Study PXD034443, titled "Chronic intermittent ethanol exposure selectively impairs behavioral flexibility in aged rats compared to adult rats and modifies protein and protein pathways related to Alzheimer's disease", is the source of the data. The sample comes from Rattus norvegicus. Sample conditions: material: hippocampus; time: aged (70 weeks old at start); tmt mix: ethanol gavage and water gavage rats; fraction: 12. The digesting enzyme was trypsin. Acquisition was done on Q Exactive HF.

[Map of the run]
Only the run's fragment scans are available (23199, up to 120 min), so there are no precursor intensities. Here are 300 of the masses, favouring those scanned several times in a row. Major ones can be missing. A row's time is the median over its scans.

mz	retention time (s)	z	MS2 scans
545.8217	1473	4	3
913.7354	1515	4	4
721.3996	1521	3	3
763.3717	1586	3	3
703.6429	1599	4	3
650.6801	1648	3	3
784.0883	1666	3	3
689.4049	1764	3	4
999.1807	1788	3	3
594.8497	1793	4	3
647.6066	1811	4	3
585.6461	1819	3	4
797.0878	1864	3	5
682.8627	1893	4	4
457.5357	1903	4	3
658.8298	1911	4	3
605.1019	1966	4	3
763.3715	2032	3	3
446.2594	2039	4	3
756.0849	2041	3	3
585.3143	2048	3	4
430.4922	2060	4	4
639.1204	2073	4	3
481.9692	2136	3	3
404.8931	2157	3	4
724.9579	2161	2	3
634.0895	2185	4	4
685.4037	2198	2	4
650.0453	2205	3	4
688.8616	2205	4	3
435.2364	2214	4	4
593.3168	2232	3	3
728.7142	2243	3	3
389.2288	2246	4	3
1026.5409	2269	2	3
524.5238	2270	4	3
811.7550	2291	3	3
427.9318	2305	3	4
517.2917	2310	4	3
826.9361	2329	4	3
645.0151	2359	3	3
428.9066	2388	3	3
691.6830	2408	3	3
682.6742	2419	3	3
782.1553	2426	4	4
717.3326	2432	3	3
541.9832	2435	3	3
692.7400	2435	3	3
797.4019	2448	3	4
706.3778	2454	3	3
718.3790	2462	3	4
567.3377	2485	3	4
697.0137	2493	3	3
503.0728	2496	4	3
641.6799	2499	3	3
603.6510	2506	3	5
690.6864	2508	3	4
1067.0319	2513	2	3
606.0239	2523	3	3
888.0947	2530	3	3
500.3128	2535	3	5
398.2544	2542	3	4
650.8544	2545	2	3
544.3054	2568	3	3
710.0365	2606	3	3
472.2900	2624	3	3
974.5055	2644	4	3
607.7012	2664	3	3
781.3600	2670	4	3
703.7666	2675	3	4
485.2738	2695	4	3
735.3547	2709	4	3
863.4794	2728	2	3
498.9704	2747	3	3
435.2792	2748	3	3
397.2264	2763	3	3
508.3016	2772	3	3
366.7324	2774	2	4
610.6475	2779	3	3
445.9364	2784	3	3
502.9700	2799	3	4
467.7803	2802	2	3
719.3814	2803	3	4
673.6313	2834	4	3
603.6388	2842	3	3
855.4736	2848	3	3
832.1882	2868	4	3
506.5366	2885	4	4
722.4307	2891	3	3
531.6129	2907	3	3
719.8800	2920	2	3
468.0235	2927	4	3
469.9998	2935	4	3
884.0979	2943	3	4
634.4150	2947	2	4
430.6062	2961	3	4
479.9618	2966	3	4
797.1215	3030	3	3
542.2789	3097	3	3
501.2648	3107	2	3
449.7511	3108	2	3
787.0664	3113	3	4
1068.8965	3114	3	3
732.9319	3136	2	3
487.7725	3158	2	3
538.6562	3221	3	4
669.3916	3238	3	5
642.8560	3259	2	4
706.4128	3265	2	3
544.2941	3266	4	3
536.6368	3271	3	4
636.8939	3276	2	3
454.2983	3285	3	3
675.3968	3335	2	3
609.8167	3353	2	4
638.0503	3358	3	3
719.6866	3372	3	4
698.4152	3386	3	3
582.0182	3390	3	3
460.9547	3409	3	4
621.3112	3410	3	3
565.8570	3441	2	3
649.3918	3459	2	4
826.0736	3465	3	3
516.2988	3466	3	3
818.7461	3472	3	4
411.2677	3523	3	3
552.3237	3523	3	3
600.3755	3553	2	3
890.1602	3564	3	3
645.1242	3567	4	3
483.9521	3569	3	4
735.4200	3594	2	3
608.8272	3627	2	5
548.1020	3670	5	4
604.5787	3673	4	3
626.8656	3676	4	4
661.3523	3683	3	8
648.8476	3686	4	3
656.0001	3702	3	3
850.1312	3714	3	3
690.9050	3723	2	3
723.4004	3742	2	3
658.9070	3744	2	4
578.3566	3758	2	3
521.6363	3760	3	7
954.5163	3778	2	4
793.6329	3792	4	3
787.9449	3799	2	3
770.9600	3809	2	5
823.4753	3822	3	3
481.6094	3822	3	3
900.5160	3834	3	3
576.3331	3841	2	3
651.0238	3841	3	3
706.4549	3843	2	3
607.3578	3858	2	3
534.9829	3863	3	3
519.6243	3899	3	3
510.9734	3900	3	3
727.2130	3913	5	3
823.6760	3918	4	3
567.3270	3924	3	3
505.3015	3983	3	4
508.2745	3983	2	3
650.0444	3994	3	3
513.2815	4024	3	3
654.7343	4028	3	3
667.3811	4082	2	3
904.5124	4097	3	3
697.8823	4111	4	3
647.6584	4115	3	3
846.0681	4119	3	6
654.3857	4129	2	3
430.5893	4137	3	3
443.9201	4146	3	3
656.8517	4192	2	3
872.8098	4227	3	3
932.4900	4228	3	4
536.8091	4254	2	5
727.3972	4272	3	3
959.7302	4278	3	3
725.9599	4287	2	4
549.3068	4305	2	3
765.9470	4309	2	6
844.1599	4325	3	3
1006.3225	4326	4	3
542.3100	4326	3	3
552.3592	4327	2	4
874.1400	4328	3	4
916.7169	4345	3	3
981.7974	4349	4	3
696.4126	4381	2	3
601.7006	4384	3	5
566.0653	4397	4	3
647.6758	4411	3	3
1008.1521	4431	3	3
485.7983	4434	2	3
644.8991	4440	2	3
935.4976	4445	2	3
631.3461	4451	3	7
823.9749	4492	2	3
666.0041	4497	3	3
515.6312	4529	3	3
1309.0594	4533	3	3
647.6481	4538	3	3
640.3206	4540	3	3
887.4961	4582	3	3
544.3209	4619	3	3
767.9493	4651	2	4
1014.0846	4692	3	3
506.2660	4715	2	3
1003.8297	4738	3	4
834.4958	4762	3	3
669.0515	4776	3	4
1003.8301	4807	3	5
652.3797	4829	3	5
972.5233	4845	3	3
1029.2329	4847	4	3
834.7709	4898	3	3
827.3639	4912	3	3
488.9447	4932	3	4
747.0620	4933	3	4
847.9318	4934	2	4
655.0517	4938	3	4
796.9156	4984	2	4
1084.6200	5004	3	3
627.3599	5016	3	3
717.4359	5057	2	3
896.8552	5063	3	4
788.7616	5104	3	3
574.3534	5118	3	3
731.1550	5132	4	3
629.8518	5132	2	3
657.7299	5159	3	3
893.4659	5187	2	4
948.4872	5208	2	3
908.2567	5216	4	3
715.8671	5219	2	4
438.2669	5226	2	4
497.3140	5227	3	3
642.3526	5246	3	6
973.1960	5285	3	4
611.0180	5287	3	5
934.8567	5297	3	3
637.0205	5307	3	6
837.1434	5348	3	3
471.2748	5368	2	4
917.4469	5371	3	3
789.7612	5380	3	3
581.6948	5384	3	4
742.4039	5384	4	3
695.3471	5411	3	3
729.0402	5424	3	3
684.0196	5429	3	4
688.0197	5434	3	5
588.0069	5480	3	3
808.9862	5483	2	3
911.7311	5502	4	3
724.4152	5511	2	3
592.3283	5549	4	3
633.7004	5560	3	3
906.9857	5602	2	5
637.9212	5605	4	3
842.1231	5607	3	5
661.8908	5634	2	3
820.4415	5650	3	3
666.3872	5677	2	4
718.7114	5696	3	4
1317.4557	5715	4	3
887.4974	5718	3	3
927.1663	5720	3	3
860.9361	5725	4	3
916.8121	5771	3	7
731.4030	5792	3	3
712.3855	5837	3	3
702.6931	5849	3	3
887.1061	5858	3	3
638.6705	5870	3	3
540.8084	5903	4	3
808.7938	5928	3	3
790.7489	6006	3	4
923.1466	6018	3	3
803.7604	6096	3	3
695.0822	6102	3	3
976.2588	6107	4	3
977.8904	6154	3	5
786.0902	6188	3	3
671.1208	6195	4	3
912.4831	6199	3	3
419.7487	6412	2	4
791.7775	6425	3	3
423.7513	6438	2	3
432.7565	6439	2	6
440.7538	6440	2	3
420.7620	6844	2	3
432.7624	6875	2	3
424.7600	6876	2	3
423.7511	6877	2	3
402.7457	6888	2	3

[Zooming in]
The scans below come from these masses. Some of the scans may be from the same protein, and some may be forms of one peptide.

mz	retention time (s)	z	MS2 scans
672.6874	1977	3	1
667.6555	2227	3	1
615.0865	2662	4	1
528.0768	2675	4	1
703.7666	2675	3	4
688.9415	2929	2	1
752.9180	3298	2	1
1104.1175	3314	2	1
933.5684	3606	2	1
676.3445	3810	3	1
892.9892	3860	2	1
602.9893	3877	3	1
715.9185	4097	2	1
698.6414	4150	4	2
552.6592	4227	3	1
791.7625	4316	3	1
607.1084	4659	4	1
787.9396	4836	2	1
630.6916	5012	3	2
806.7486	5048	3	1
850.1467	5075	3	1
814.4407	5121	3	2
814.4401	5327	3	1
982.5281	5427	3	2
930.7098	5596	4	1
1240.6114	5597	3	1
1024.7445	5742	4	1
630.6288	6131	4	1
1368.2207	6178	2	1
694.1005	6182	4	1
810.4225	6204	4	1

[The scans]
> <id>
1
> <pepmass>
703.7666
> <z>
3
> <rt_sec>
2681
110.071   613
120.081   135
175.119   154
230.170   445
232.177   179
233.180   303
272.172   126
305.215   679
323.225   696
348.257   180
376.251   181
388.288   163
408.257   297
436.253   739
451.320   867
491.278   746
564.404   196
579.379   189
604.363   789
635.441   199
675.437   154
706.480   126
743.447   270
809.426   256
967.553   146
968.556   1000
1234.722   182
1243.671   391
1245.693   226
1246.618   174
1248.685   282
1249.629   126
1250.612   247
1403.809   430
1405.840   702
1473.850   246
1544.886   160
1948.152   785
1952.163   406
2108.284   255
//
Annotated peaks: y1 (451.320) | y2 (564.404) | y3 (635.441) | y4 (706.480) | b1 (376.251) | b9 (1403.809) | a1 (348.257) | tag ion (305.215)
Sequence: (tmtpro)-AK(tmtpro)GPESGPAAALK(tmtpro), 0.90
Protein: SH3 and multiple ankyrin repeat domains protein 2 (Shank2, Q9QX74)

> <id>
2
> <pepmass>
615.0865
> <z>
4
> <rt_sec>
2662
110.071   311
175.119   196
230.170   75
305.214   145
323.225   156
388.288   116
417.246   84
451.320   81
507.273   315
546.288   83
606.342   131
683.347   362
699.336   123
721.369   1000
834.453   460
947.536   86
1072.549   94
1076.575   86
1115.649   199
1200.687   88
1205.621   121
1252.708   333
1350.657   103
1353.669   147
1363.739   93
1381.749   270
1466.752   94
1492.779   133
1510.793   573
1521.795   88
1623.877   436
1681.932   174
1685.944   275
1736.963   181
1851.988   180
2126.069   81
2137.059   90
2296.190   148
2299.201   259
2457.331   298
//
Annotated peaks: y1 (175.119) | y3 (417.246) | y4 (546.288) | y5 (683.347) | y6 (1115.649) | y7 (1252.708) | y8 (1381.749) | y9 (1510.793) | y10 (1623.877) | y11 (1736.963) | y12 (1851.988) | b2 (507.273) | b3 (606.342) | b4 (721.369) | b5 (834.453) | b6 (947.536) | b7 (1076.575) | b8 (1205.621) | y8-H2O (1363.739) | y9-H2O (1492.779) | prec (2457.331) | imm. H (110.071) | tag ion (305.214)
Sequence: (tmtpro)-SDVDLLEEHK(tmtpro)HEIER, 0.99
Protein: Dishevelled associated activator of morphogenesis 2 (Daam2, A0A0G2K988)

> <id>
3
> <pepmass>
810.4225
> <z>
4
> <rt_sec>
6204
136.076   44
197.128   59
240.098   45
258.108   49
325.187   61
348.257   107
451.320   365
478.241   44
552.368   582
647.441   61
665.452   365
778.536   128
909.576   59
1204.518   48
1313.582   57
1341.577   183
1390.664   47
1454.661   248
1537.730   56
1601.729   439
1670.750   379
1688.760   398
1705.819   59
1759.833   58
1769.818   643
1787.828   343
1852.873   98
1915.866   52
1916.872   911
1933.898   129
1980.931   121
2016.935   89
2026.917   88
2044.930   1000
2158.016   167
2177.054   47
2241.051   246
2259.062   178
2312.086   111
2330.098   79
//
Annotated peaks: y1 (451.320) | y2 (552.368) | y3 (665.452) | y4 (778.536) | y5 (909.576) | b7 (1204.518) | b8 (1341.577) | b9 (1454.661) | b10 (1601.729) | b11 (1688.760) | b12 (1787.828) | b13 (1916.872) | b14 (2044.930) | b15 (2158.016) | b16 (2259.062) | b17 (2330.098) | y3-H2O (647.441) | b9-CH4SO (1390.664) | b10-CH4SO (1537.730) | b11-H2O (1670.750) | b12-H2O (1769.818) | b13-CH4SO (1852.873) | b14-CH4SO (1980.931) | b14-H2O (2026.917) | b16-H2O (2241.051) | b17-H2O (2312.086) | a8 (1313.582) | a12 (1759.833) | a14 (2016.935) | EQ-H2O internal (240.098) | EQ internal (258.108) | imm. Y (136.076)
Sequence: (tmtpro)-VM(ox)YMDEDHLFSVEQITAMLLTK(tmtpro), 0.55 or (tmtpro)-VMYM(ox)DEDHLFSVEQITAMLLTK(tmtpro), 0.45
Protein: Heat shock protein 105 kDa (Hsph1, Q66HA8)

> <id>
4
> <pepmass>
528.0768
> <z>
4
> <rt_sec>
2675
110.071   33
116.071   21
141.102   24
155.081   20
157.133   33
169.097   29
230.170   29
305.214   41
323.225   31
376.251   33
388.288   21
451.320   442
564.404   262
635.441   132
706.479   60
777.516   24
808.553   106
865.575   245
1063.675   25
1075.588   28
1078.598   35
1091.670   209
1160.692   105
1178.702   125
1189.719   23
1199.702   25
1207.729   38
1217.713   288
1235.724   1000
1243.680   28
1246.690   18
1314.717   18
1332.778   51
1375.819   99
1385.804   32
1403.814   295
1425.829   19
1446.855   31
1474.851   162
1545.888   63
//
Same neutral mass as scan 1, in a different charge state and at about the same time. Recurring here: scan 1's b1, b9, y1, y2, y3 and y4.
Annotated peaks: y1 (451.320) | y2 (564.404) | y3 (635.441) | y4 (706.479) | y5 (777.516) | b1 (376.251) | b2 (808.553) | b3 (865.575) | b5 (1091.670) | b6 (1178.702) | b7 (1235.724) | b8 (1332.778) | b9 (1403.814) | b10 (1474.851) | b11 (1545.888) | b6-H2O (1160.692) | b7-H2O (1217.713) | b9-H2O (1385.804) | a5 (1063.675) | a7 (1207.729) | a9 (1375.819) | a10 (1446.855) | PA-CO internal (141.102) | GP internal (155.081) | PA internal (169.097) | tag ion (305.214)
Sequence: (tmtpro)-AK(tmtpro)GPESGPAAALK(tmtpro), 0.99
Protein: SH3 and multiple ankyrin repeat domains protein 2 (Shank2, Q9QX74)

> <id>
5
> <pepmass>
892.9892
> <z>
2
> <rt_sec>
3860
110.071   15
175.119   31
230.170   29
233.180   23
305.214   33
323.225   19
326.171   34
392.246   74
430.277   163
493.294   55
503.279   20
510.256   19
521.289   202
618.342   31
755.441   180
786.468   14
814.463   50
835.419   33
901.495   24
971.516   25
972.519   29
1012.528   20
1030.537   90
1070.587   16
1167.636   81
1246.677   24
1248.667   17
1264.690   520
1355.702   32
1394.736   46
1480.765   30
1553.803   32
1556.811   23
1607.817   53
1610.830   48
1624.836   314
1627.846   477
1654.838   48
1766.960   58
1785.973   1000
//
Annotated peaks: y1 (175.119) | y4 (430.277) | y7 (755.441) | y9 (971.516) | y10 (1070.587) | y11 (1167.636) | y12 (1264.690) | b1 (392.246) | b2 (521.289) | b3 (618.342) | b5 (814.463) | b6 (901.495) | b7 (1030.537) | b10 (1355.702) | y12-H2O (1246.677) | b2-H2O (503.279) | b7-H2O (1012.528) | a2 (493.294) | a5 (786.468) | PLD internal (326.171) | PPVSE internal (510.256) | tag ion (305.214) | y9 M+1 (972.519)
Sequence: (tmtpro)-SEPPVSEPLDVVGR, 0.99
Protein: Phosphofurin acidic cluster sorting protein 1 (Pacs1, O88588)

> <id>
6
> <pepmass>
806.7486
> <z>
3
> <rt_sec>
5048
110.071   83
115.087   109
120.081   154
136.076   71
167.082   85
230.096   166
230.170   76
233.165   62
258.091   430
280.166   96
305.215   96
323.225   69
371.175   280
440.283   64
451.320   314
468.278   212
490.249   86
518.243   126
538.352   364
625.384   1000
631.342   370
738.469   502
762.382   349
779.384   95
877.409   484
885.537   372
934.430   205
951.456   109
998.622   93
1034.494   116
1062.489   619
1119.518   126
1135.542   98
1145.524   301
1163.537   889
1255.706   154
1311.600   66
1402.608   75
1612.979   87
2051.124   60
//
Annotated peaks: y1 (451.320) | y2 (538.352) | y3 (625.384) | y4 (738.469) | y5 (885.537) | y6 (998.622) | y8 (1255.706) | b1 (468.278) | b2 (631.342) | b3 (762.382) | b4 (877.409) | b5 (934.430) | b6 (1062.489) | b7 (1163.537) | b7-H2O (1145.524) | b9-H2O (1402.608) | a1 (440.283) | a6 (1034.494) | a7 (1135.542) | PC(cam)-CO internal (230.096) | PC(cam) internal (258.091) | PC(cam)L internal (371.175) | PC(cam)LF internal (518.243) | imm. F (120.081) | imm. Y (136.076) | tag ion (305.215)
Sequence: (tmtpro)-YYMDGQTPC(cam)LFISSK(tmtpro), 0.99
Protein: Mitochondrial Rho GTPase 2 (Rhot2, Q7TSA0)

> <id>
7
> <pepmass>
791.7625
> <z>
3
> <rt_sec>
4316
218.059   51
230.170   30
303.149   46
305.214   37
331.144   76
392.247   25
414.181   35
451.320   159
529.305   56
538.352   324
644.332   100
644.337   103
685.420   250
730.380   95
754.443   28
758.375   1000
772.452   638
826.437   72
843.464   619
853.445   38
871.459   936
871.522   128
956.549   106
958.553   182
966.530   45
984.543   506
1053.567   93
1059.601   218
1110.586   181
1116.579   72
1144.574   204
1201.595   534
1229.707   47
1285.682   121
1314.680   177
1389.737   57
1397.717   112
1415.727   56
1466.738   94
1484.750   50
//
Annotated peaks: y1 (451.320) | y2 (538.352) | y3 (685.420) | y4 (772.452) | y5 (871.522) | y6 (958.553) | y7 (1059.601) | y9 (1229.707) | y10 (1389.737) | b1 (392.247) | b2 (529.305) | b3 (644.332) | b4 (758.375) | b5 (871.459) | b6 (984.543) | b7 (1144.574) | b8 (1201.595) | b9 (1314.680) | b10 (1415.727) | y4-H2O (754.443) | b5-H2O (853.445) | b6-H2O (966.530) | b10-H2O (1397.717) | b11-H2O (1484.750) | a4 (730.380) | a5 (843.464) | a6 (956.549) | a7 (1116.579) | C(cam)G internal (218.059) | IC(cam)G internal (331.144) | tag ion (305.214)
Sequence: (tmtpro)-SHDNIIC(cam)GITSVSFSK(tmtpro), 0.99
Protein: Guanine nucleotide-binding protein G(I)/G(S)/G(T) subunit beta-1 (Gnb1, P54311)

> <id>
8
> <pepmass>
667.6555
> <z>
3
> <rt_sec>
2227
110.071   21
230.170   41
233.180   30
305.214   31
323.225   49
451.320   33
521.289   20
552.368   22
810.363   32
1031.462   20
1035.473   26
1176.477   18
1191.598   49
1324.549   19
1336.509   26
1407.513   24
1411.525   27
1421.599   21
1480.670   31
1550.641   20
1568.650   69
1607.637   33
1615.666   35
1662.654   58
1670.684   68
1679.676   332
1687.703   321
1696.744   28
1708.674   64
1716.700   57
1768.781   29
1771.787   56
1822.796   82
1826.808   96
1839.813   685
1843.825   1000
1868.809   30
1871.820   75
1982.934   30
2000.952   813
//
Annotated peaks: y1 (451.320) | y2 (552.368) | y7 (1191.598) | y9 (1480.670) | b2 (521.289) | b4 (810.363) | b7 (1176.477) | b8 (1336.509) | b10 (1550.641) | prec (2000.952) | tag ion (305.214)
Sequence: (tmtpro)-SEC(cam)ESQEC(cam)ITK(tmtpro) with a sodium ion in place of a proton (+21.982 Da); the site is not settled, 0.40
Protein: LanC like glutathione S-transferase 2 (Lancl2, A0ABK0LJ32), if the peptide is right

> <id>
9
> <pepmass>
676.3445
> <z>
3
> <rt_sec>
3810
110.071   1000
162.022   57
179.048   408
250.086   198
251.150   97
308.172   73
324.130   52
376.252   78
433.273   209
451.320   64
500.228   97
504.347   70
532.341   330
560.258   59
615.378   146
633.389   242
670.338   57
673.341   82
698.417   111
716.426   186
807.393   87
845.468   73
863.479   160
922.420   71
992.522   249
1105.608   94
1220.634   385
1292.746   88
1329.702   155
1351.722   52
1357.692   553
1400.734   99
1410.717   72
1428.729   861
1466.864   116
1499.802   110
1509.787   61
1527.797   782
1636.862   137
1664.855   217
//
Annotated peaks: y1 (179.048) | y2 (250.086) | y4 (500.228) | y6 (670.338) | y7 (807.393) | y8 (922.420) | b1 (376.252) | b2 (433.273) | b3 (532.341) | b4 (633.389) | b6 (863.479) | b7 (992.522) | b8 (1105.608) | b9 (1220.634) | b10 (1357.692) | b11 (1428.729) | b12 (1527.797) | b13 (1664.855) | b4-H2O (615.378) | b5-H2O (716.426) | b6-H2O (845.468) | b11-H2O (1410.717) | b12-H2O (1509.787) | a3 (504.347) | a10 (1329.702) | a11 (1400.734) | a12 (1499.802) | a13 (1636.862) | HL internal (251.150) | HAV internal (308.172) | DHA internal (324.130) | imm. H (110.071)
Sequence: (tmtpro)-AGVTTEEIDHAVHLAC(cam), 0.99
Protein: Methionine aminopeptidase (Metap1, D3ZE72)

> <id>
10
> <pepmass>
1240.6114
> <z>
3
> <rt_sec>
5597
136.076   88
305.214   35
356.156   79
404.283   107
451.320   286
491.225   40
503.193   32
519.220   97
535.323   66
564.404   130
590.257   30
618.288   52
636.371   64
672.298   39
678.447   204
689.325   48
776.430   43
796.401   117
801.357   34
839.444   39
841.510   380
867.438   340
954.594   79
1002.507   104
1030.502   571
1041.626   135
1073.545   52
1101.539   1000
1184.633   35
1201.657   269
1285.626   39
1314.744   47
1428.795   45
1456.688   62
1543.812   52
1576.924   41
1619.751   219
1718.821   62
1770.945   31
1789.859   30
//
Annotated peaks: y1 (451.320) | y2 (564.404) | y3 (678.447) | y4 (841.510) | y5 (954.594) | y6 (1041.626) | y7 (1201.657) | y8 (1314.744) | y9 (1428.795) | y10 (1543.812) | y13 (1770.945) | b1 (404.283) | b2 (535.323) | b3 (636.371) | b4 (796.401) | b5 (867.438) | b6 (1030.502) | b7 (1101.539) | b9 (1285.626) | b11 (1456.688) | b12 (1619.751) | b13 (1718.821) | b14 (1789.859) | y7-NH3 (1184.633) | a5 (839.444) | a6 (1002.507) | a7 (1073.545) | PSGN internal (356.156) | DNIC(cam) internal (503.193) | PSGNY internal (519.220) | PSGNYV internal (618.288) | imm. Y (136.076) | tag ion (305.214)
Sequence: (tmtpro)-VMTC(cam)AYAPSGNYVAC(cam)GGLDNIC(cam)SIYNLK(tmtpro), 0.99
Protein: Guanine nucleotide-binding protein G(I)/G(S)/G(T) subunit beta-1 (Gnb1, P54311) (or a close relative)

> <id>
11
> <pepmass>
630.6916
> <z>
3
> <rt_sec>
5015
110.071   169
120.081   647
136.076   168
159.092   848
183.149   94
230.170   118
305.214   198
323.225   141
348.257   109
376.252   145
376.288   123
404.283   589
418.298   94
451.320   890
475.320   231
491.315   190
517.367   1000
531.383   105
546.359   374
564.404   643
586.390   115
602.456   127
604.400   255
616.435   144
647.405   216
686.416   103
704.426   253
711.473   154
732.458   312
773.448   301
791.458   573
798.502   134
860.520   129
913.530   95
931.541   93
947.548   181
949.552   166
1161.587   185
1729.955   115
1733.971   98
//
Annotated peaks: y1 (451.320) | y2 (564.404) | y3 (711.473) | y4 (798.502) | y5 (913.530) | b1 (376.252) | b2 (475.320) | b3 (546.359) | b4 (647.405) | b5 (704.426) | b6 (791.458) | b5-H2O (686.416) | b6-H2O (773.448) | b9-H2O (1161.587) | a1 (348.257) | imm. F (120.081) | imm. W (159.092) | tag ion (305.214)
Sequence: (tmtpro)-AVATGSWDSFLK(tmtpro), 0.99
Protein: Guanine nucleotide-binding protein G(I)/G(S)/G(T) subunit beta-1 (Gnb1, P54311) (or a close relative)

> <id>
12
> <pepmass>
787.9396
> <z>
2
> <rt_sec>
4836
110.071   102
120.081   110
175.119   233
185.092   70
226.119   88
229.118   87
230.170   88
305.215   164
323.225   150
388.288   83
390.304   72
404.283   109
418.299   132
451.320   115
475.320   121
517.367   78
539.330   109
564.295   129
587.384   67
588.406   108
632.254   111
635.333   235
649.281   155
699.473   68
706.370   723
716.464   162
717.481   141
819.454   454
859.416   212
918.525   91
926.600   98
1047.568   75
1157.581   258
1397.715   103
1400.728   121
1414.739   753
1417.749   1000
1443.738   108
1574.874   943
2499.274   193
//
Annotated peaks: y1 (175.119) | y5 (649.281) | y7 (859.416) | y10 (1157.581) | b1 (418.299) | b2 (475.320) | b3 (588.406) | b4 (716.464) | b6 (926.600) | y5-NH3 (632.254) | a1 (390.304) | prec (1574.874) | tag ion (305.215)
Sequence: (tmtpro)-LGIQPIPMMDR, 0.99
Protein: cAMP and cAMP-inhibited cGMP 3',5'-cyclic phosphodiesterase 10A (Pde10a, Q9QYJ6)

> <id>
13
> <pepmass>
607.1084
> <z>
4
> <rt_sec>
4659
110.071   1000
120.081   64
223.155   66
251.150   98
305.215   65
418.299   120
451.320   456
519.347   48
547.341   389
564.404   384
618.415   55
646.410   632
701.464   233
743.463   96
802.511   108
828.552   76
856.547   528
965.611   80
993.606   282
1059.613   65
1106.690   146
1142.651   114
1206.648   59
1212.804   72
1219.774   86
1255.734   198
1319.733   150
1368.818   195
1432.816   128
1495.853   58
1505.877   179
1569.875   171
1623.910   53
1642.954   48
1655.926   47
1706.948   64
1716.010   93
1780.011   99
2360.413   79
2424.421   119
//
Annotated peaks: y1 (451.320) | y2 (564.404) | y3 (701.464) | y4 (802.511) | y6 (1059.613) | y7 (1206.648) | y8 (1319.733) | y9 (1432.816) | y10 (1569.875) | y12 (1780.011) | b1 (418.299) | b2 (547.341) | b3 (646.410) | b4 (743.463) | b5 (856.547) | b6 (993.606) | b7 (1106.690) | b8 (1219.774) | b10 (1495.853) | b11 (1623.910) | y7-CH4SO (1142.651) | y8-CH4SO (1255.734) | y9-CH4SO (1368.818) | y10-CH4SO (1505.877) | y12-CH4SO (1716.010) | b12-H2O (1706.948) | a2 (519.347) | a3 (618.415) | a5 (828.552) | a6 (965.611) | LH-CO internal (223.155) | LH internal (251.150) | imm. H (110.071) | tag ion (305.215)
Sequence: (tmtpro)-IEVPLHLLM(ox)EQTHLK(tmtpro), 0.99
Protein: Heat shock protein 105 kDa (Hsph1, Q66HA8)

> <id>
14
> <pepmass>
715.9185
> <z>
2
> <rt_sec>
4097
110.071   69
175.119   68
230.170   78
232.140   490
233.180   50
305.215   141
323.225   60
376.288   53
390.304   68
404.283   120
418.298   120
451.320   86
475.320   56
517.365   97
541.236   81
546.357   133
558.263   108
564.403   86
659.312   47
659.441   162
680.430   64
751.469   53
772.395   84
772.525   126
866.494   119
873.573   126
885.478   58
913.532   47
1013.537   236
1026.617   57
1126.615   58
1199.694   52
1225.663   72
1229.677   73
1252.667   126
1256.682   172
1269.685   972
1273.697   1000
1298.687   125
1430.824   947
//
Annotated peaks: y1 (175.119) | y2 (232.140) | y5 (558.263) | y6 (659.312) | y7 (772.395) | y8 (885.478) | y10 (1013.537) | b1 (418.298) | b2 (475.320) | b3 (546.357) | b4 (659.441) | b5 (772.525) | b6 (873.573) | b9 (1199.694) | y5-NH3 (541.236) | a1 (390.304) | prec (1430.824) | tag ion (305.215)
Sequence: (tmtpro)-LGAILTPNDGR, 0.99
Protein: Integrin beta (Itgb2, A0A9K3Y824)

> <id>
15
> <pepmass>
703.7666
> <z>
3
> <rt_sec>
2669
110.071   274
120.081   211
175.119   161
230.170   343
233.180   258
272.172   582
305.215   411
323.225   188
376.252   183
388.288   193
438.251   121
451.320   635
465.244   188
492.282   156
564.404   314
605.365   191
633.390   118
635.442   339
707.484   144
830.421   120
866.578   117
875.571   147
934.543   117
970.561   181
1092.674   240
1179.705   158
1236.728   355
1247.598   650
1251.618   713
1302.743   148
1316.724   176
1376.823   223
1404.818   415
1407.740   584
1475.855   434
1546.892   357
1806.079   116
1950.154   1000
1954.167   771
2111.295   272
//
The same precursor as scan 1 and at about the same time. Recurring here: that scan's b1, y1, y2 and y3.
Annotated peaks: y1 (451.320) | y2 (564.404) | y3 (635.442) | b1 (376.252) | tag ion (305.215)
Sequence: (tmtpro)-AK(tmtpro)GPESGPAAALK(tmtpro), 0.90
Protein: SH3 and multiple ankyrin repeat domains protein 2 (Shank2, Q9QX74)

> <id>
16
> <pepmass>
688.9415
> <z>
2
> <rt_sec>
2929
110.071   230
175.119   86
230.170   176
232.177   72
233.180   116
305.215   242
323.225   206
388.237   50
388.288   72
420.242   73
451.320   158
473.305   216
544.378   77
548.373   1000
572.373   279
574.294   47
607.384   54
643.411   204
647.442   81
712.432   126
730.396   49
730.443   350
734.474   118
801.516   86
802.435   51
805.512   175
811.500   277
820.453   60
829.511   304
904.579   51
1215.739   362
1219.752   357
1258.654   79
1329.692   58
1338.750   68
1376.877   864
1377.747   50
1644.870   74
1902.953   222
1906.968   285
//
Annotated peaks: y1 (451.320) | y2 (548.373) | y3 (647.442) | y4 (734.474) | y5 (805.512) | y6 (904.579) | b2 (473.305) | b3 (572.373) | b4 (643.411) | b5 (730.443) | b6 (829.511) | b5-H2O (712.432) | b6-H2O (811.500) | a3 (544.378) | a6 (801.516) | prec (1376.877) | tag ion (305.215)
Sequence: (tmtpro)-PAVASVPK(tmtpro), 0.99
Protein: Ubiquitin carboxyl-terminal hydrolase 8 (Usp8, D3ZN39)

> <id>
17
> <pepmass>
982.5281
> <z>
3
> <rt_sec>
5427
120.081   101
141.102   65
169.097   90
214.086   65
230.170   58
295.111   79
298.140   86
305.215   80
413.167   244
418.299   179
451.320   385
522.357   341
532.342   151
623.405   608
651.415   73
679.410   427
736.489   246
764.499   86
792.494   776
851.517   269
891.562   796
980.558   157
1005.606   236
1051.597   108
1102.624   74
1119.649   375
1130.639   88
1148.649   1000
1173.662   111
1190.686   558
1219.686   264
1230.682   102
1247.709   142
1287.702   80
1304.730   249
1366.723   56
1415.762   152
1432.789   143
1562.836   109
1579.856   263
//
Annotated peaks: y1 (451.320) | y2 (522.357) | y3 (623.405) | y4 (736.489) | y5 (851.517) | y6 (980.558) | y7 (1051.597) | y8 (1148.649) | y9 (1219.686) | y10 (1366.723) | b1 (418.299) | b2 (532.342) | b3 (679.410) | b4 (792.494) | b5 (891.562) | b6 (1005.606) | b7 (1119.649) | b8 (1190.686) | b9 (1247.709) | b10 (1304.730) | b11 (1432.789) | b12 (1579.856) | y8-H2O (1130.639) | b7-NH3 (1102.624) | b8-NH3 (1173.662) | b9-NH3 (1230.682) | b10-NH3 (1287.702) | b11-NH3 (1415.762) | b12-NH3 (1562.836) | a3 (651.415) | a4 (764.499) | AP-CO internal (141.102) | AP internal (169.097) | FM(ox) internal (295.111) | PAE internal (298.140) | PAED internal (413.167) | imm. F (120.081) | tag ion (305.215)
Sequence: (tmtpro)-INFLVNNAGGQFM(ox)APAEDITAK(tmtpro), 0.99
Protein: Peroxisomal trans-2-enoyl-CoA reductase (Pecr, Q9WVK3)

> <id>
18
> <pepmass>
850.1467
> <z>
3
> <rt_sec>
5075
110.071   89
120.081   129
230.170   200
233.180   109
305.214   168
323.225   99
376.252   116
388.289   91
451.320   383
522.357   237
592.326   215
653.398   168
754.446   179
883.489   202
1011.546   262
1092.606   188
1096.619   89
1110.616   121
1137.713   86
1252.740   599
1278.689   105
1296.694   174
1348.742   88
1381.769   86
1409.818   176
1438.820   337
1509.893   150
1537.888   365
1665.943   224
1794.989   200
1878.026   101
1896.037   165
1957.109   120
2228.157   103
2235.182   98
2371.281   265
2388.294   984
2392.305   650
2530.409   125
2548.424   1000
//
Annotated peaks: y1 (451.320) | y2 (522.357) | y3 (653.398) | y4 (754.446) | y5 (883.489) | y6 (1011.546) | y7 (1110.616) | y8 (1296.694) | y11 (1957.109) | b1 (376.252) | b3 (592.326) | b5 (1137.713) | b6 (1252.740) | b7 (1438.820) | b8 (1537.888) | b9 (1665.943) | b10 (1794.989) | b11 (1896.037) | y7-H2O (1092.606) | y8-H2O (1278.689) | b11-H2O (1878.026) | a8 (1509.893) | prec (2548.424) | tag ion (305.214)
Sequence: (tmtpro)-ATDLK(tmtpro)DWVQETMAK(tmtpro), 0.99
Protein: Haptoglobin (Hp, P06866)

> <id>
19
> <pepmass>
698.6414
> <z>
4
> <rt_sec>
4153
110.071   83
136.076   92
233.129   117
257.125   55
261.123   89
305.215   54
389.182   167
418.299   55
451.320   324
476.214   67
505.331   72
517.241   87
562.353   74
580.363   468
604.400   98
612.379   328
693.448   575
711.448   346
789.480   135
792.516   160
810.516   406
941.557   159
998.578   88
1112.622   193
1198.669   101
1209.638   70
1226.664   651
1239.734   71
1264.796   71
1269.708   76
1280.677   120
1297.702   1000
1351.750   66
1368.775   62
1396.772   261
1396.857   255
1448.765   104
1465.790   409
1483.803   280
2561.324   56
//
Annotated peaks: y1 (451.320) | y2 (580.363) | y3 (693.448) | y4 (792.516) | b1 (418.299) | b3 (612.379) | b4 (711.448) | b5 (810.516) | b6 (941.557) | b7 (998.578) | b8 (1112.622) | b9 (1226.664) | b10 (1297.702) | b11 (1396.772) | b12 (1483.803) | y2-H2O (562.353) | b9-NH3 (1209.638) | b10-NH3 (1280.677) | b12-H2O (1465.790) | a9 (1198.669) | a10 (1269.708) | a11 (1368.775) | PY-CO internal (233.129) | QQ internal (257.125) | PY internal (261.123) | PYQ internal (389.182) | SPYQ internal (476.214) | PYQQ internal (517.241) | imm. H (110.071) | imm. Y (136.076) | tag ion (305.215)
Sequence: (tmtpro)-LGHVVMGNNAVSPYQQVIEK(tmtpro), 0.99
Protein: Eukaryotic translation initiation factor 3 subunit E (Eif3e, Q641X8)

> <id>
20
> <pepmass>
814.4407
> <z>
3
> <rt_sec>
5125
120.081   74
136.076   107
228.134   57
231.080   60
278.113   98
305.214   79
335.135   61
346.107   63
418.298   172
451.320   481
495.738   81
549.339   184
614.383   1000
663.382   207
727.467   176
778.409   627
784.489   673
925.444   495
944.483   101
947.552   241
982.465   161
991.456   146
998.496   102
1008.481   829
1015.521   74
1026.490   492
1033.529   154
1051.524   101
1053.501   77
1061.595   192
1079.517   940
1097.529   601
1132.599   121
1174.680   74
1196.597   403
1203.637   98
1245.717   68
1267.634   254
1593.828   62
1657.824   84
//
Annotated peaks: y1 (451.320) | y2 (614.383) | y3 (727.467) | y4 (784.489) | y5 (947.552) | y6 (1061.595) | y7 (1174.680) | y8 (1245.717) | b1 (418.298) | b2 (549.339) | b3 (663.382) | b4 (778.409) | b5 (925.444) | b6 (1026.490) | b7 (1097.529) | b8 (1196.597) | b9 (1267.634) | b12 (1657.824) | b6-H2O (1008.481) | b7-CH4SO (1033.529) | b7-H2O (1079.517) | b8-CH4SO (1132.599) | b9-CH4SO (1203.637) | b12-CH4SO (1593.828) | a6 (998.496) | LN internal (228.134) | NY internal (278.113) | NYG internal (335.135) | imm. Y (136.076) | tag ion (305.214)
Sequence: (tmtpro)-LMNDM(ox)TAVALNYGIYK(tmtpro), 0.99
Protein: Heat shock protein 105 kDa (Hsph1, Q66HA8)

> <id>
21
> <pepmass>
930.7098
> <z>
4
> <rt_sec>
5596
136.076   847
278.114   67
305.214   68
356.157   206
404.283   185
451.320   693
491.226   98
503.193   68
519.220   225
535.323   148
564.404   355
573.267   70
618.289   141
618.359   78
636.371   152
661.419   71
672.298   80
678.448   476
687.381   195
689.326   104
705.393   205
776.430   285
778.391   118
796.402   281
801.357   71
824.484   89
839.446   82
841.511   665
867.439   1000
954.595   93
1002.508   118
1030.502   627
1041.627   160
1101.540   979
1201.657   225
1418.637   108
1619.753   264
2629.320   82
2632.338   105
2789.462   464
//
Same neutral mass as scan 10, at another charge and at about the same time. Recurring here: scan 10's b12, y1, y2, y3, y4, y5, y6 and y7.
Annotated peaks: y1 (451.320) | y2 (564.404) | y3 (678.448) | y4 (841.511) | y5 (954.595) | y6 (1041.627) | y7 (1201.657) | b1 (404.283) | b2 (535.323) | b3 (636.371) | b4 (796.402) | b5 (867.439) | b6 (1030.502) | b7 (1101.540) | b12 (1619.753) | y3-NH3 (661.419) | y4-NH3 (824.484) | b3-H2O (618.359) | b4-H2O (778.391) | a5 (839.446) | a6 (1002.508) | NY internal (278.114) | PSGN internal (356.157) | DNIC(cam) internal (503.193) | PSGNY internal (519.220) | PSGNYV internal (618.289) | imm. Y (136.076) | tag ion (305.214)
Sequence: (tmtpro)-VMTC(cam)AYAPSGNYVAC(cam)GGLDNIC(cam)SIYNLK(tmtpro), 0.99
Protein: Guanine nucleotide-binding protein G(I)/G(S)/G(T) subunit beta-1 (Gnb1, P54311) (or a close relative)

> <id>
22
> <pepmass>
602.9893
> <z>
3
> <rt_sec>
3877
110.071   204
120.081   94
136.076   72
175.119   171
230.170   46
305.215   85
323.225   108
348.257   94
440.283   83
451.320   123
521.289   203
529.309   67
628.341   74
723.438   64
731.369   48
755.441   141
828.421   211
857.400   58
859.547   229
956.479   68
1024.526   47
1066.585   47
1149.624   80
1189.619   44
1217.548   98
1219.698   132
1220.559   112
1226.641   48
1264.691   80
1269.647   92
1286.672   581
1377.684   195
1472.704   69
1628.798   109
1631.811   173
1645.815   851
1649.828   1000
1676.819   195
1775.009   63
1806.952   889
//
Annotated peaks: y1 (175.119) | y7 (755.441) | y11 (1189.619) | y12 (1286.672) | b2 (521.289) | b10 (1377.684) | y12-NH3 (1269.647) | prec (1806.952) | tag ion (305.215)
Sequence: (tmtpro)-SEPPVSEPLDVVGR and a sodium ion in place of a proton (+21.982 Da), position not fixed by the fragments, 0.40 or (tmtpro)-AFSIQGAPSDSGPLR, 0.10
Protein: Phosphofurin acidic cluster sorting protein 1 (Pacs1, O88588), if the peptide is right

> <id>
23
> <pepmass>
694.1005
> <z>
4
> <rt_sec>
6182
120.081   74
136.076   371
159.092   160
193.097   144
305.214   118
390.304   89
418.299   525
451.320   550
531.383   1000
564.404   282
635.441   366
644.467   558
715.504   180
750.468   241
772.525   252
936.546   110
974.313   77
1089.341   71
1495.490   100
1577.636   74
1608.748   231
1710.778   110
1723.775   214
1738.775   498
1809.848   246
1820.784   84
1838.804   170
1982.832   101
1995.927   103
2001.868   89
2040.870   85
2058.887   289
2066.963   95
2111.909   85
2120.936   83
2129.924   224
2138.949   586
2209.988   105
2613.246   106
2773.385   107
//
Annotated peaks: y1 (451.320) | y2 (564.404) | y3 (635.441) | y4 (750.468) | y5 (936.546) | y11 (1723.775) | y12 (1838.804) | y13 (2001.868) | y14 (2058.887) | y15 (2129.924) | b1 (418.299) | b2 (531.383) | b3 (644.467) | b4 (715.504) | b5 (772.525) | b12 (1738.775) | b15 (2138.949) | b16 (2209.988) | y14-H2O (2040.870) | y15-H2O (2111.909) | b15-H2O (2120.936) | a1 (390.304) | a12 (1710.778) | prec (2773.385) | imm. F (120.081) | imm. Y (136.076) | imm. W (159.092) | tag ion (305.214)
Sequence: (tmtpro)-LLLAGYDDFNC(cam)NVWDALK(tmtpro) with a calcium ion in place of two protons (+37.947 Da); the site is not settled, 0.90
Protein: Guanine nucleotide-binding protein G(I)/G(S)/G(T) subunit beta-1 (Gnb1, P54311)

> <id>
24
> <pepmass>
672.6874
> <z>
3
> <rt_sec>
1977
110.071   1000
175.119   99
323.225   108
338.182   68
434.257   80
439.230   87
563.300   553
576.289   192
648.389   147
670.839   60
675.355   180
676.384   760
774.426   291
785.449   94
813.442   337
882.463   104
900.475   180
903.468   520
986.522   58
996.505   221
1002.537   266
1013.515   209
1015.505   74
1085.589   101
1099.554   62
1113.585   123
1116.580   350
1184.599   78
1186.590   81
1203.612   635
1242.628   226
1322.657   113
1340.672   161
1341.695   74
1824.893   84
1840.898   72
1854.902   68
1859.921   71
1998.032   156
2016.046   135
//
Annotated peaks: y1 (175.119) | y2 (338.182) | y3 (439.230) | y4 (576.289) | y5 (675.355) | y6 (774.426) | y7 (903.468) | y8 (1002.537) | y9 (1116.580) | y10 (1203.612) | y11 (1340.672) | y11++ (670.839) | b1 (434.257) | b2 (563.300) | b3 (676.384) | b4 (813.442) | b5 (900.475) | b7 (1113.585) | b8 (1242.628) | b9 (1341.695) | y9-NH3 (1099.554) | y10-NH3 (1186.590) | y11-H2O (1322.657) | b5-H2O (882.463) | b6-H2O (996.505) | b13-NH3 (1824.893) | a3 (648.389) | a4 (785.449) | a7 (1085.589) | prec (2016.046) | imm. H (110.071)
Sequence: (tmtpro)-EEIHSNVEVVHTYR, 0.99
Protein: Protein NDRG1 (Ndrg1, Q6JE36)

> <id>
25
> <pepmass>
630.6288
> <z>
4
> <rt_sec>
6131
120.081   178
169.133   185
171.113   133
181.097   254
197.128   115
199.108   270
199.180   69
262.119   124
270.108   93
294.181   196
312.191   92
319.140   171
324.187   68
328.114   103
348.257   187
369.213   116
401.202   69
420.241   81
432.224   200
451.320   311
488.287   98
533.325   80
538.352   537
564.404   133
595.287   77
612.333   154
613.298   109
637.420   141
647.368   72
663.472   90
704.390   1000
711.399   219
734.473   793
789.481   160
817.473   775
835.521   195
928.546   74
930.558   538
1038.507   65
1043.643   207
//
Annotated peaks: y1 (451.320) | y2 (538.352) | y3 (637.420) | y4 (734.473) | y5 (835.521) | b1 (420.241) | b2 (533.325) | b3 (647.368) | b4 (704.390) | b5 (817.473) | b6 (930.558) | b7 (1043.643) | a5 (789.481) | PV-CO internal (169.133) | GI internal (171.113) | TP-H2O internal (181.097) | PV internal (197.128) | TP internal (199.108) | LDTA internal (401.202)
Sequence: (tmtpro)-DLNGILLLDTALQTPVSK(tmtpro), 0.99
Protein: Dual E2 ubiquitin-conjugating enzyme/E3 ubiquitin-protein ligase BIRC6 (Birc6, A0A0G2JZ53)

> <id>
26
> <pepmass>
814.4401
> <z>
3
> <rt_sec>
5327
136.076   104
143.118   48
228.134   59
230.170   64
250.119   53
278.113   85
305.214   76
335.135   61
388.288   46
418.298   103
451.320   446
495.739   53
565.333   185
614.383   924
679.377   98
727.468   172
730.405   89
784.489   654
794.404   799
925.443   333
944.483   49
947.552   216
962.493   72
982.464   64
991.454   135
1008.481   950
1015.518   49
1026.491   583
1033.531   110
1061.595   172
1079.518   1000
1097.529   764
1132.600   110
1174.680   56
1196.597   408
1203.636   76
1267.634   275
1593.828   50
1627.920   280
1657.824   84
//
The same precursor as scan 20, but 3 min later. A modification may sit on another residue here, which would move the fragments between the two sites. Recurring here: that scan's b12, y1, y2, y3, y4, y5, y6 and y7.
Annotated peaks: y1 (451.320) | y2 (614.383) | y3 (727.468) | y4 (784.489) | y5 (947.552) | y6 (1061.595) | y7 (1174.680) | b1 (418.298) | b2 (565.333) | b3 (679.377) | b4 (794.404) | b5 (925.443) | b6 (1026.491) | b7 (1097.529) | b8 (1196.597) | b9 (1267.634) | b12 (1657.824) | b4-CH4SO (730.405) | b6-CH4SO (962.493) | b6-H2O (1008.481) | b7-CH4SO (1033.531) | b7-H2O (1079.518) | b8-CH4SO (1132.600) | b9-CH4SO (1203.636) | b12-CH4SO (1593.828) | LN internal (228.134) | NY-CO internal (250.119) | NY internal (278.113) | NYG internal (335.135) | imm. Y (136.076) | tag ion (305.214)
Sequence: (tmtpro)-LM(ox)NDMTAVALNYGIYK(tmtpro), 0.99
Protein: Heat shock protein 105 kDa (Hsph1, Q66HA8)

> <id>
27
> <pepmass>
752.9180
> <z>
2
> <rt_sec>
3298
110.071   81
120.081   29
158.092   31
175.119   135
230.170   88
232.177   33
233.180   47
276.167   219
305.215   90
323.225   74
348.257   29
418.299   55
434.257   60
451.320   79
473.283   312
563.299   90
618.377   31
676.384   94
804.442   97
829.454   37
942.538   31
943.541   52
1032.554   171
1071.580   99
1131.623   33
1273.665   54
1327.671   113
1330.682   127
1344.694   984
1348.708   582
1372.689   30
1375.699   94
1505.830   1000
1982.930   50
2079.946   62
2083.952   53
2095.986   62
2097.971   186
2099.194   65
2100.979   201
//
Annotated peaks: y1 (175.119) | y4 (473.283) | y7 (829.454) | y8 (942.538) | y9 (1071.580) | b1 (434.257) | b2 (563.299) | b3 (676.384) | b4 (804.442) | b6 (1032.554) | b7 (1131.623) | y1-NH3 (158.092) | tag ion (305.215)
Sequence: (tmtpro)-EEIQLDVQAR, 0.99
Protein: Complement C4 (C4, P08649)

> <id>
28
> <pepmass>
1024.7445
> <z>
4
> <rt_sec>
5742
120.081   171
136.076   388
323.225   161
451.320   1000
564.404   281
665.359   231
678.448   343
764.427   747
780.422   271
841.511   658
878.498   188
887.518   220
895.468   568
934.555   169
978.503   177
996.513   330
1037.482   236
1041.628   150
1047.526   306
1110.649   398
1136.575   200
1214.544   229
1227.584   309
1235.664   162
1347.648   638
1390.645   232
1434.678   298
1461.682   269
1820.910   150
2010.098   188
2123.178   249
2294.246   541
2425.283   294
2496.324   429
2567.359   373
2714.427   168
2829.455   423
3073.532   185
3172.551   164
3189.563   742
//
Relative to scan 10, the neutral mass is about 376.14 Da heavier. Shared peaks include scan 10's y1, y2, y3, y4 and y6.
Annotated peaks: y1 (451.320) | y2 (564.404) | y3 (678.448) | y4 (841.511) | y6 (1041.628) | b3 (665.359) | b4 (764.427) | b5 (895.468) | b6 (996.513) | b8 (1227.584) | b9 (1390.645) | b10 (1461.682) | b6-H2O (978.503) | imm. Y (136.076)
Sequence: (tmtpro)-SSWVMTC(cam)AYAP(ox)SGNYVAC(cam)GGLDNIC(cam)SIYNLK(tmtpro), 0.90
Protein: Guanine nucleotide-binding protein G(I)/G(S)/G(T) subunit beta-1 (Gnb1, P54311) (or a close relative)

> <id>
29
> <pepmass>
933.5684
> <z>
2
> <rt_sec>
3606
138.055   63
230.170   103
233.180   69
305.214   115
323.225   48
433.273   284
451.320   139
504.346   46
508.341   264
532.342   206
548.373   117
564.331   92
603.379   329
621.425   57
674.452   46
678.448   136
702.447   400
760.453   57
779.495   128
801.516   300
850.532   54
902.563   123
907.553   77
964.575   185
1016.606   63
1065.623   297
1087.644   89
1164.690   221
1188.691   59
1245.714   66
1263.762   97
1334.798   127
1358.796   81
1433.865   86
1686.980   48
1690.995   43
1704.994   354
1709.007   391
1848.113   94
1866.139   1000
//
Annotated peaks: y1 (451.320) | y2 (508.341) | y3 (621.425) | y4 (678.448) | y5 (779.495) | y6 (850.532) | y7 (907.553) | y8 (964.575) | y9 (1065.623) | y10 (1164.690) | y11 (1263.762) | y12 (1334.798) | y13 (1433.865) | b1 (433.273) | b2 (532.342) | b3 (603.379) | b4 (702.447) | b5 (801.516) | b6 (902.563) | b8 (1016.606) | b9 (1087.644) | b10 (1188.691) | b11 (1245.714) | b12 (1358.796) | a2 (504.346) | a4 (674.452) | prec (1866.139) | tag ion (305.214)
Sequence: (tmtpro)-QVAVVTGGATGIGK(tmtpro), 0.99
Protein: Peroxisomal trans-2-enoyl-CoA reductase (Pecr, Q9WVK3)

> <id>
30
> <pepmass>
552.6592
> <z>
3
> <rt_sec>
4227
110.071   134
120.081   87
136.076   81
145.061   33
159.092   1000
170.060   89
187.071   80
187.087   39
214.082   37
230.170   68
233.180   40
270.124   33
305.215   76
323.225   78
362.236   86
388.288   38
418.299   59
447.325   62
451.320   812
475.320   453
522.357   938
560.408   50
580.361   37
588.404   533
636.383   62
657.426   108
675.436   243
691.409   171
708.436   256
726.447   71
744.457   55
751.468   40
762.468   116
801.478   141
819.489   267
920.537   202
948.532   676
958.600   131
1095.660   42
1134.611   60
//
Annotated peaks: y1 (451.320) | y2 (522.357) | y3 (708.436) | b1 (362.236) | b2 (475.320) | b3 (588.404) | b4 (675.436) | b5 (762.468) | b6 (819.489) | b7 (948.532) | b8 (1134.611) | y3-NH3 (691.409) | b4-H2O (657.426) | b5-H2O (744.457) | b6-H2O (801.478) | a2 (447.325) | a3 (560.408) | a7 (920.537) | SG internal (145.061) | GE internal (187.071) | imm. W (159.092) | tag ion (305.215)
Sequence: (tmtpro)-GLLSSGEWAK(tmtpro), 0.99
Protein: Malonyl-CoA decarboxylase, mitochondrial (Mlycd, Q920F5)

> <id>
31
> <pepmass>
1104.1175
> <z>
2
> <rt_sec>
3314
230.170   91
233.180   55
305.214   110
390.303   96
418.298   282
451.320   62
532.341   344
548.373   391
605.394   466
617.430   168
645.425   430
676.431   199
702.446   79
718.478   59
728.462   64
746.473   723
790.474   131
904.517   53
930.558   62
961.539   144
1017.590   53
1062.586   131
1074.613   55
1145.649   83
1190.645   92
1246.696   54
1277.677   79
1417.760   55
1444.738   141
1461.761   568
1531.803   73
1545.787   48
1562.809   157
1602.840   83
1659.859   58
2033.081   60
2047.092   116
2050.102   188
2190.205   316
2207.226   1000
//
Annotated peaks: y1 (451.320) | y2 (548.373) | y3 (605.394) | y4 (676.431) | y5 (790.474) | y6 (904.517) | y7 (961.539) | y8 (1062.586) | y10 (1190.645) | y11 (1277.677) | y13 (1461.761) | y14 (1562.809) | b1 (418.298) | b2 (532.341) | b3 (645.425) | b4 (746.473) | b6 (930.558) | b7 (1017.590) | b8 (1074.613) | b9 (1145.649) | b10 (1246.696) | b12 (1417.760) | b13 (1531.803) | b14 (1602.840) | b15 (1659.859) | y13-NH3 (1444.738) | y14-NH3 (1545.787) | b4-H2O (728.462) | a1 (390.303) | a3 (617.430) | a4 (718.478) | prec (2207.226) | tag ion (305.214)
Sequence: (tmtpro)-LNITPSSGATGNNAGPK(tmtpro), 0.99
Protein: Protein NDRG1 (Ndrg1, Q6JE36)

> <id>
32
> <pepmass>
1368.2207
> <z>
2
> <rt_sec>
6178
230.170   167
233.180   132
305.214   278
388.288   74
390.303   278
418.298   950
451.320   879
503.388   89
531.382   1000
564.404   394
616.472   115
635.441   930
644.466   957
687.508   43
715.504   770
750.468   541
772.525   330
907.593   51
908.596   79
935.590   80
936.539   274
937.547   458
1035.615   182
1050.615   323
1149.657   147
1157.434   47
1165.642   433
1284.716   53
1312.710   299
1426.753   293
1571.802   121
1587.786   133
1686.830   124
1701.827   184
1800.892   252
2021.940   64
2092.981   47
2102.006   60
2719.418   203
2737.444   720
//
Compared with scan 23, the neutral mass is about 37.95 Da lighter. Shared peaks include scan 23's b3, b4, b5, y1, y2, y3, y4 and y5.
Annotated peaks: y1 (451.320) | y2 (564.404) | y3 (635.441) | y4 (750.468) | y5 (936.539) | y6 (1035.615) | y7 (1149.657) | b1 (418.298) | b2 (531.382) | b3 (644.466) | b4 (715.504) | b5 (772.525) | b6 (935.590) | b7 (1050.615) | b8 (1165.642) | b9 (1312.710) | b10 (1426.753) | a1 (390.303) | a2 (503.388) | a3 (616.472) | a4 (687.508) | a6 (907.593) | a9 (1284.716) | tag ion (305.214)
Sequence: (tmtpro)-LLLAGYDDFNC(cam)NVWDALK(tmtpro), 0.99
Protein: Guanine nucleotide-binding protein G(I)/G(S)/G(T) subunit beta-1 (Gnb1, P54311)

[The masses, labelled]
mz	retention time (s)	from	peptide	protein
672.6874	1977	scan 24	(tmtpro)-EEIHSNVEVVHTYR	Ndrg1
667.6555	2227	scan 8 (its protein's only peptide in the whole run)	(tmtpro)-SEC(cam)ESQEC(cam)ITK(tmtpro), carrying a sodium ion in place of a proton (+21.982 Da) at an undetermined site (only a guess)	Lancl2, if the peptide is right (rests on one peptide)
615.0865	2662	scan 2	(tmtpro)-SDVDLLEEHK(tmtpro)HEIER	Daam2
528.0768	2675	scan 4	(tmtpro)-AK(tmtpro)GPESGPAAALK(tmtpro)	Shank2
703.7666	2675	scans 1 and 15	(tmtpro)-AK(tmtpro)GPESGPAAALK(tmtpro)	Shank2
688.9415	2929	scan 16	(tmtpro)-PAVASVPK(tmtpro)	Usp8
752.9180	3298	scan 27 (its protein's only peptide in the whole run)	(tmtpro)-EEIQLDVQAR	C4 (rests on one peptide)
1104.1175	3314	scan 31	(tmtpro)-LNITPSSGATGNNAGPK(tmtpro)	Ndrg1
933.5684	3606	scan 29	(tmtpro)-QVAVVTGGATGIGK(tmtpro)	Pecr
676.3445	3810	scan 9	(tmtpro)-AGVTTEEIDHAVHLAC(cam)	Metap1
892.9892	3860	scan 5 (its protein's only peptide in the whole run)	(tmtpro)-SEPPVSEPLDVVGR	Pacs1 (rests on one peptide)
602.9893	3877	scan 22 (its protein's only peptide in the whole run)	(tmtpro)-SEPPVSEPLDVVGR with a sodium ion in place of a proton (+21.982 Da) (unlocalised) (only a guess)	Pacs1, if the peptide is right (rests on one peptide)
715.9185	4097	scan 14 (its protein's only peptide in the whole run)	(tmtpro)-LGAILTPNDGR	Itgb2 (rests on one peptide)
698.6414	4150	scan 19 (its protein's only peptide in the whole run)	(tmtpro)-LGHVVMGNNAVSPYQQVIEK(tmtpro)	Eif3e (rests on one peptide)
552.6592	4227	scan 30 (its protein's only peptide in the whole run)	(tmtpro)-GLLSSGEWAK(tmtpro)	Mlycd (rests on one peptide)
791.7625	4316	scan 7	(tmtpro)-SHDNIIC(cam)GITSVSFSK(tmtpro)	Gnb1
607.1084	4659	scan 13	(tmtpro)-IEVPLHLLM(ox)EQTHLK(tmtpro)	Hsph1
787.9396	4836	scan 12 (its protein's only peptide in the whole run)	(tmtpro)-LGIQPIPMMDR	Pde10a (rests on one peptide)
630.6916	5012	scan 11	(tmtpro)-AVATGSWDSFLK(tmtpro)	Gnb1 (or a close relative)
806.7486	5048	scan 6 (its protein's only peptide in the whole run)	(tmtpro)-YYMDGQTPC(cam)LFISSK(tmtpro)	Rhot2 (rests on one peptide)
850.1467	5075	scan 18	(tmtpro)-ATDLK(tmtpro)DWVQETMAK(tmtpro)	Hp
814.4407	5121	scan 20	(tmtpro)-LMNDM(ox)TAVALNYGIYK(tmtpro)	Hsph1
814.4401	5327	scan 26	(tmtpro)-LM(ox)NDMTAVALNYGIYK(tmtpro)	Hsph1
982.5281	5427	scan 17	(tmtpro)-INFLVNNAGGQFM(ox)APAEDITAK(tmtpro)	Pecr
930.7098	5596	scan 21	(tmtpro)-VMTC(cam)AYAPSGNYVAC(cam)GGLDNIC(cam)SIYNLK(tmtpro)	Gnb1 (or a close relative)
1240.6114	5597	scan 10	(tmtpro)-VMTC(cam)AYAPSGNYVAC(cam)GGLDNIC(cam)SIYNLK(tmtpro)	Gnb1 (or a close relative)
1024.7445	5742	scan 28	(tmtpro)-SSWVMTC(cam)AYAP(ox)SGNYVAC(cam)GGLDNIC(cam)SIYNLK(tmtpro)	Gnb1 (or a close relative)
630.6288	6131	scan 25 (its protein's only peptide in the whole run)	(tmtpro)-DLNGILLLDTALQTPVSK(tmtpro)	Birc6 (rests on one peptide)
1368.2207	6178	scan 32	(tmtpro)-LLLAGYDDFNC(cam)NVWDALK(tmtpro)	Gnb1
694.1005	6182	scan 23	(tmtpro)-LLLAGYDDFNC(cam)NVWDALK(tmtpro) + a calcium ion in place of two protons (+37.947 Da) (site open)	Gnb1
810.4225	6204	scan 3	(tmtpro)-VM(ox)YMDEDHLFSVEQITAMLLTK(tmtpro) (site uncertain)	Hsph1

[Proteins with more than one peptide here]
- Scans 3, 13, 20 and 26: 3 peptides of Heat shock protein 105 kDa (Hsph1, Q66HA8). These scans cover residues 103-124, 170-185 and 317-331 of its 858 residues.
- Scans 7, 10, 11, 21, 23, 28 and 32: 5 peptides of Guanine nucleotide-binding protein G(I)/G(S)/G(T) subunit beta-1 (Gnb1, P54311). These scans cover residues 97-127, 265-280, 284-301 and 326-337 of its 340 residues. 3 of the peptides could also come from a close relative.
- Scans 17 and 29: 2 peptides of Peroxisomal trans-2-enoyl-CoA reductase (Pecr, Q9WVK3). These scans cover residues 19-32 and 101-122 of its 303 residues.
- Scans 24 and 31: 2 peptides of Protein NDRG1 (Ndrg1, Q6JE36). These scans cover residues 199-212 and 372-388 of its 394 residues.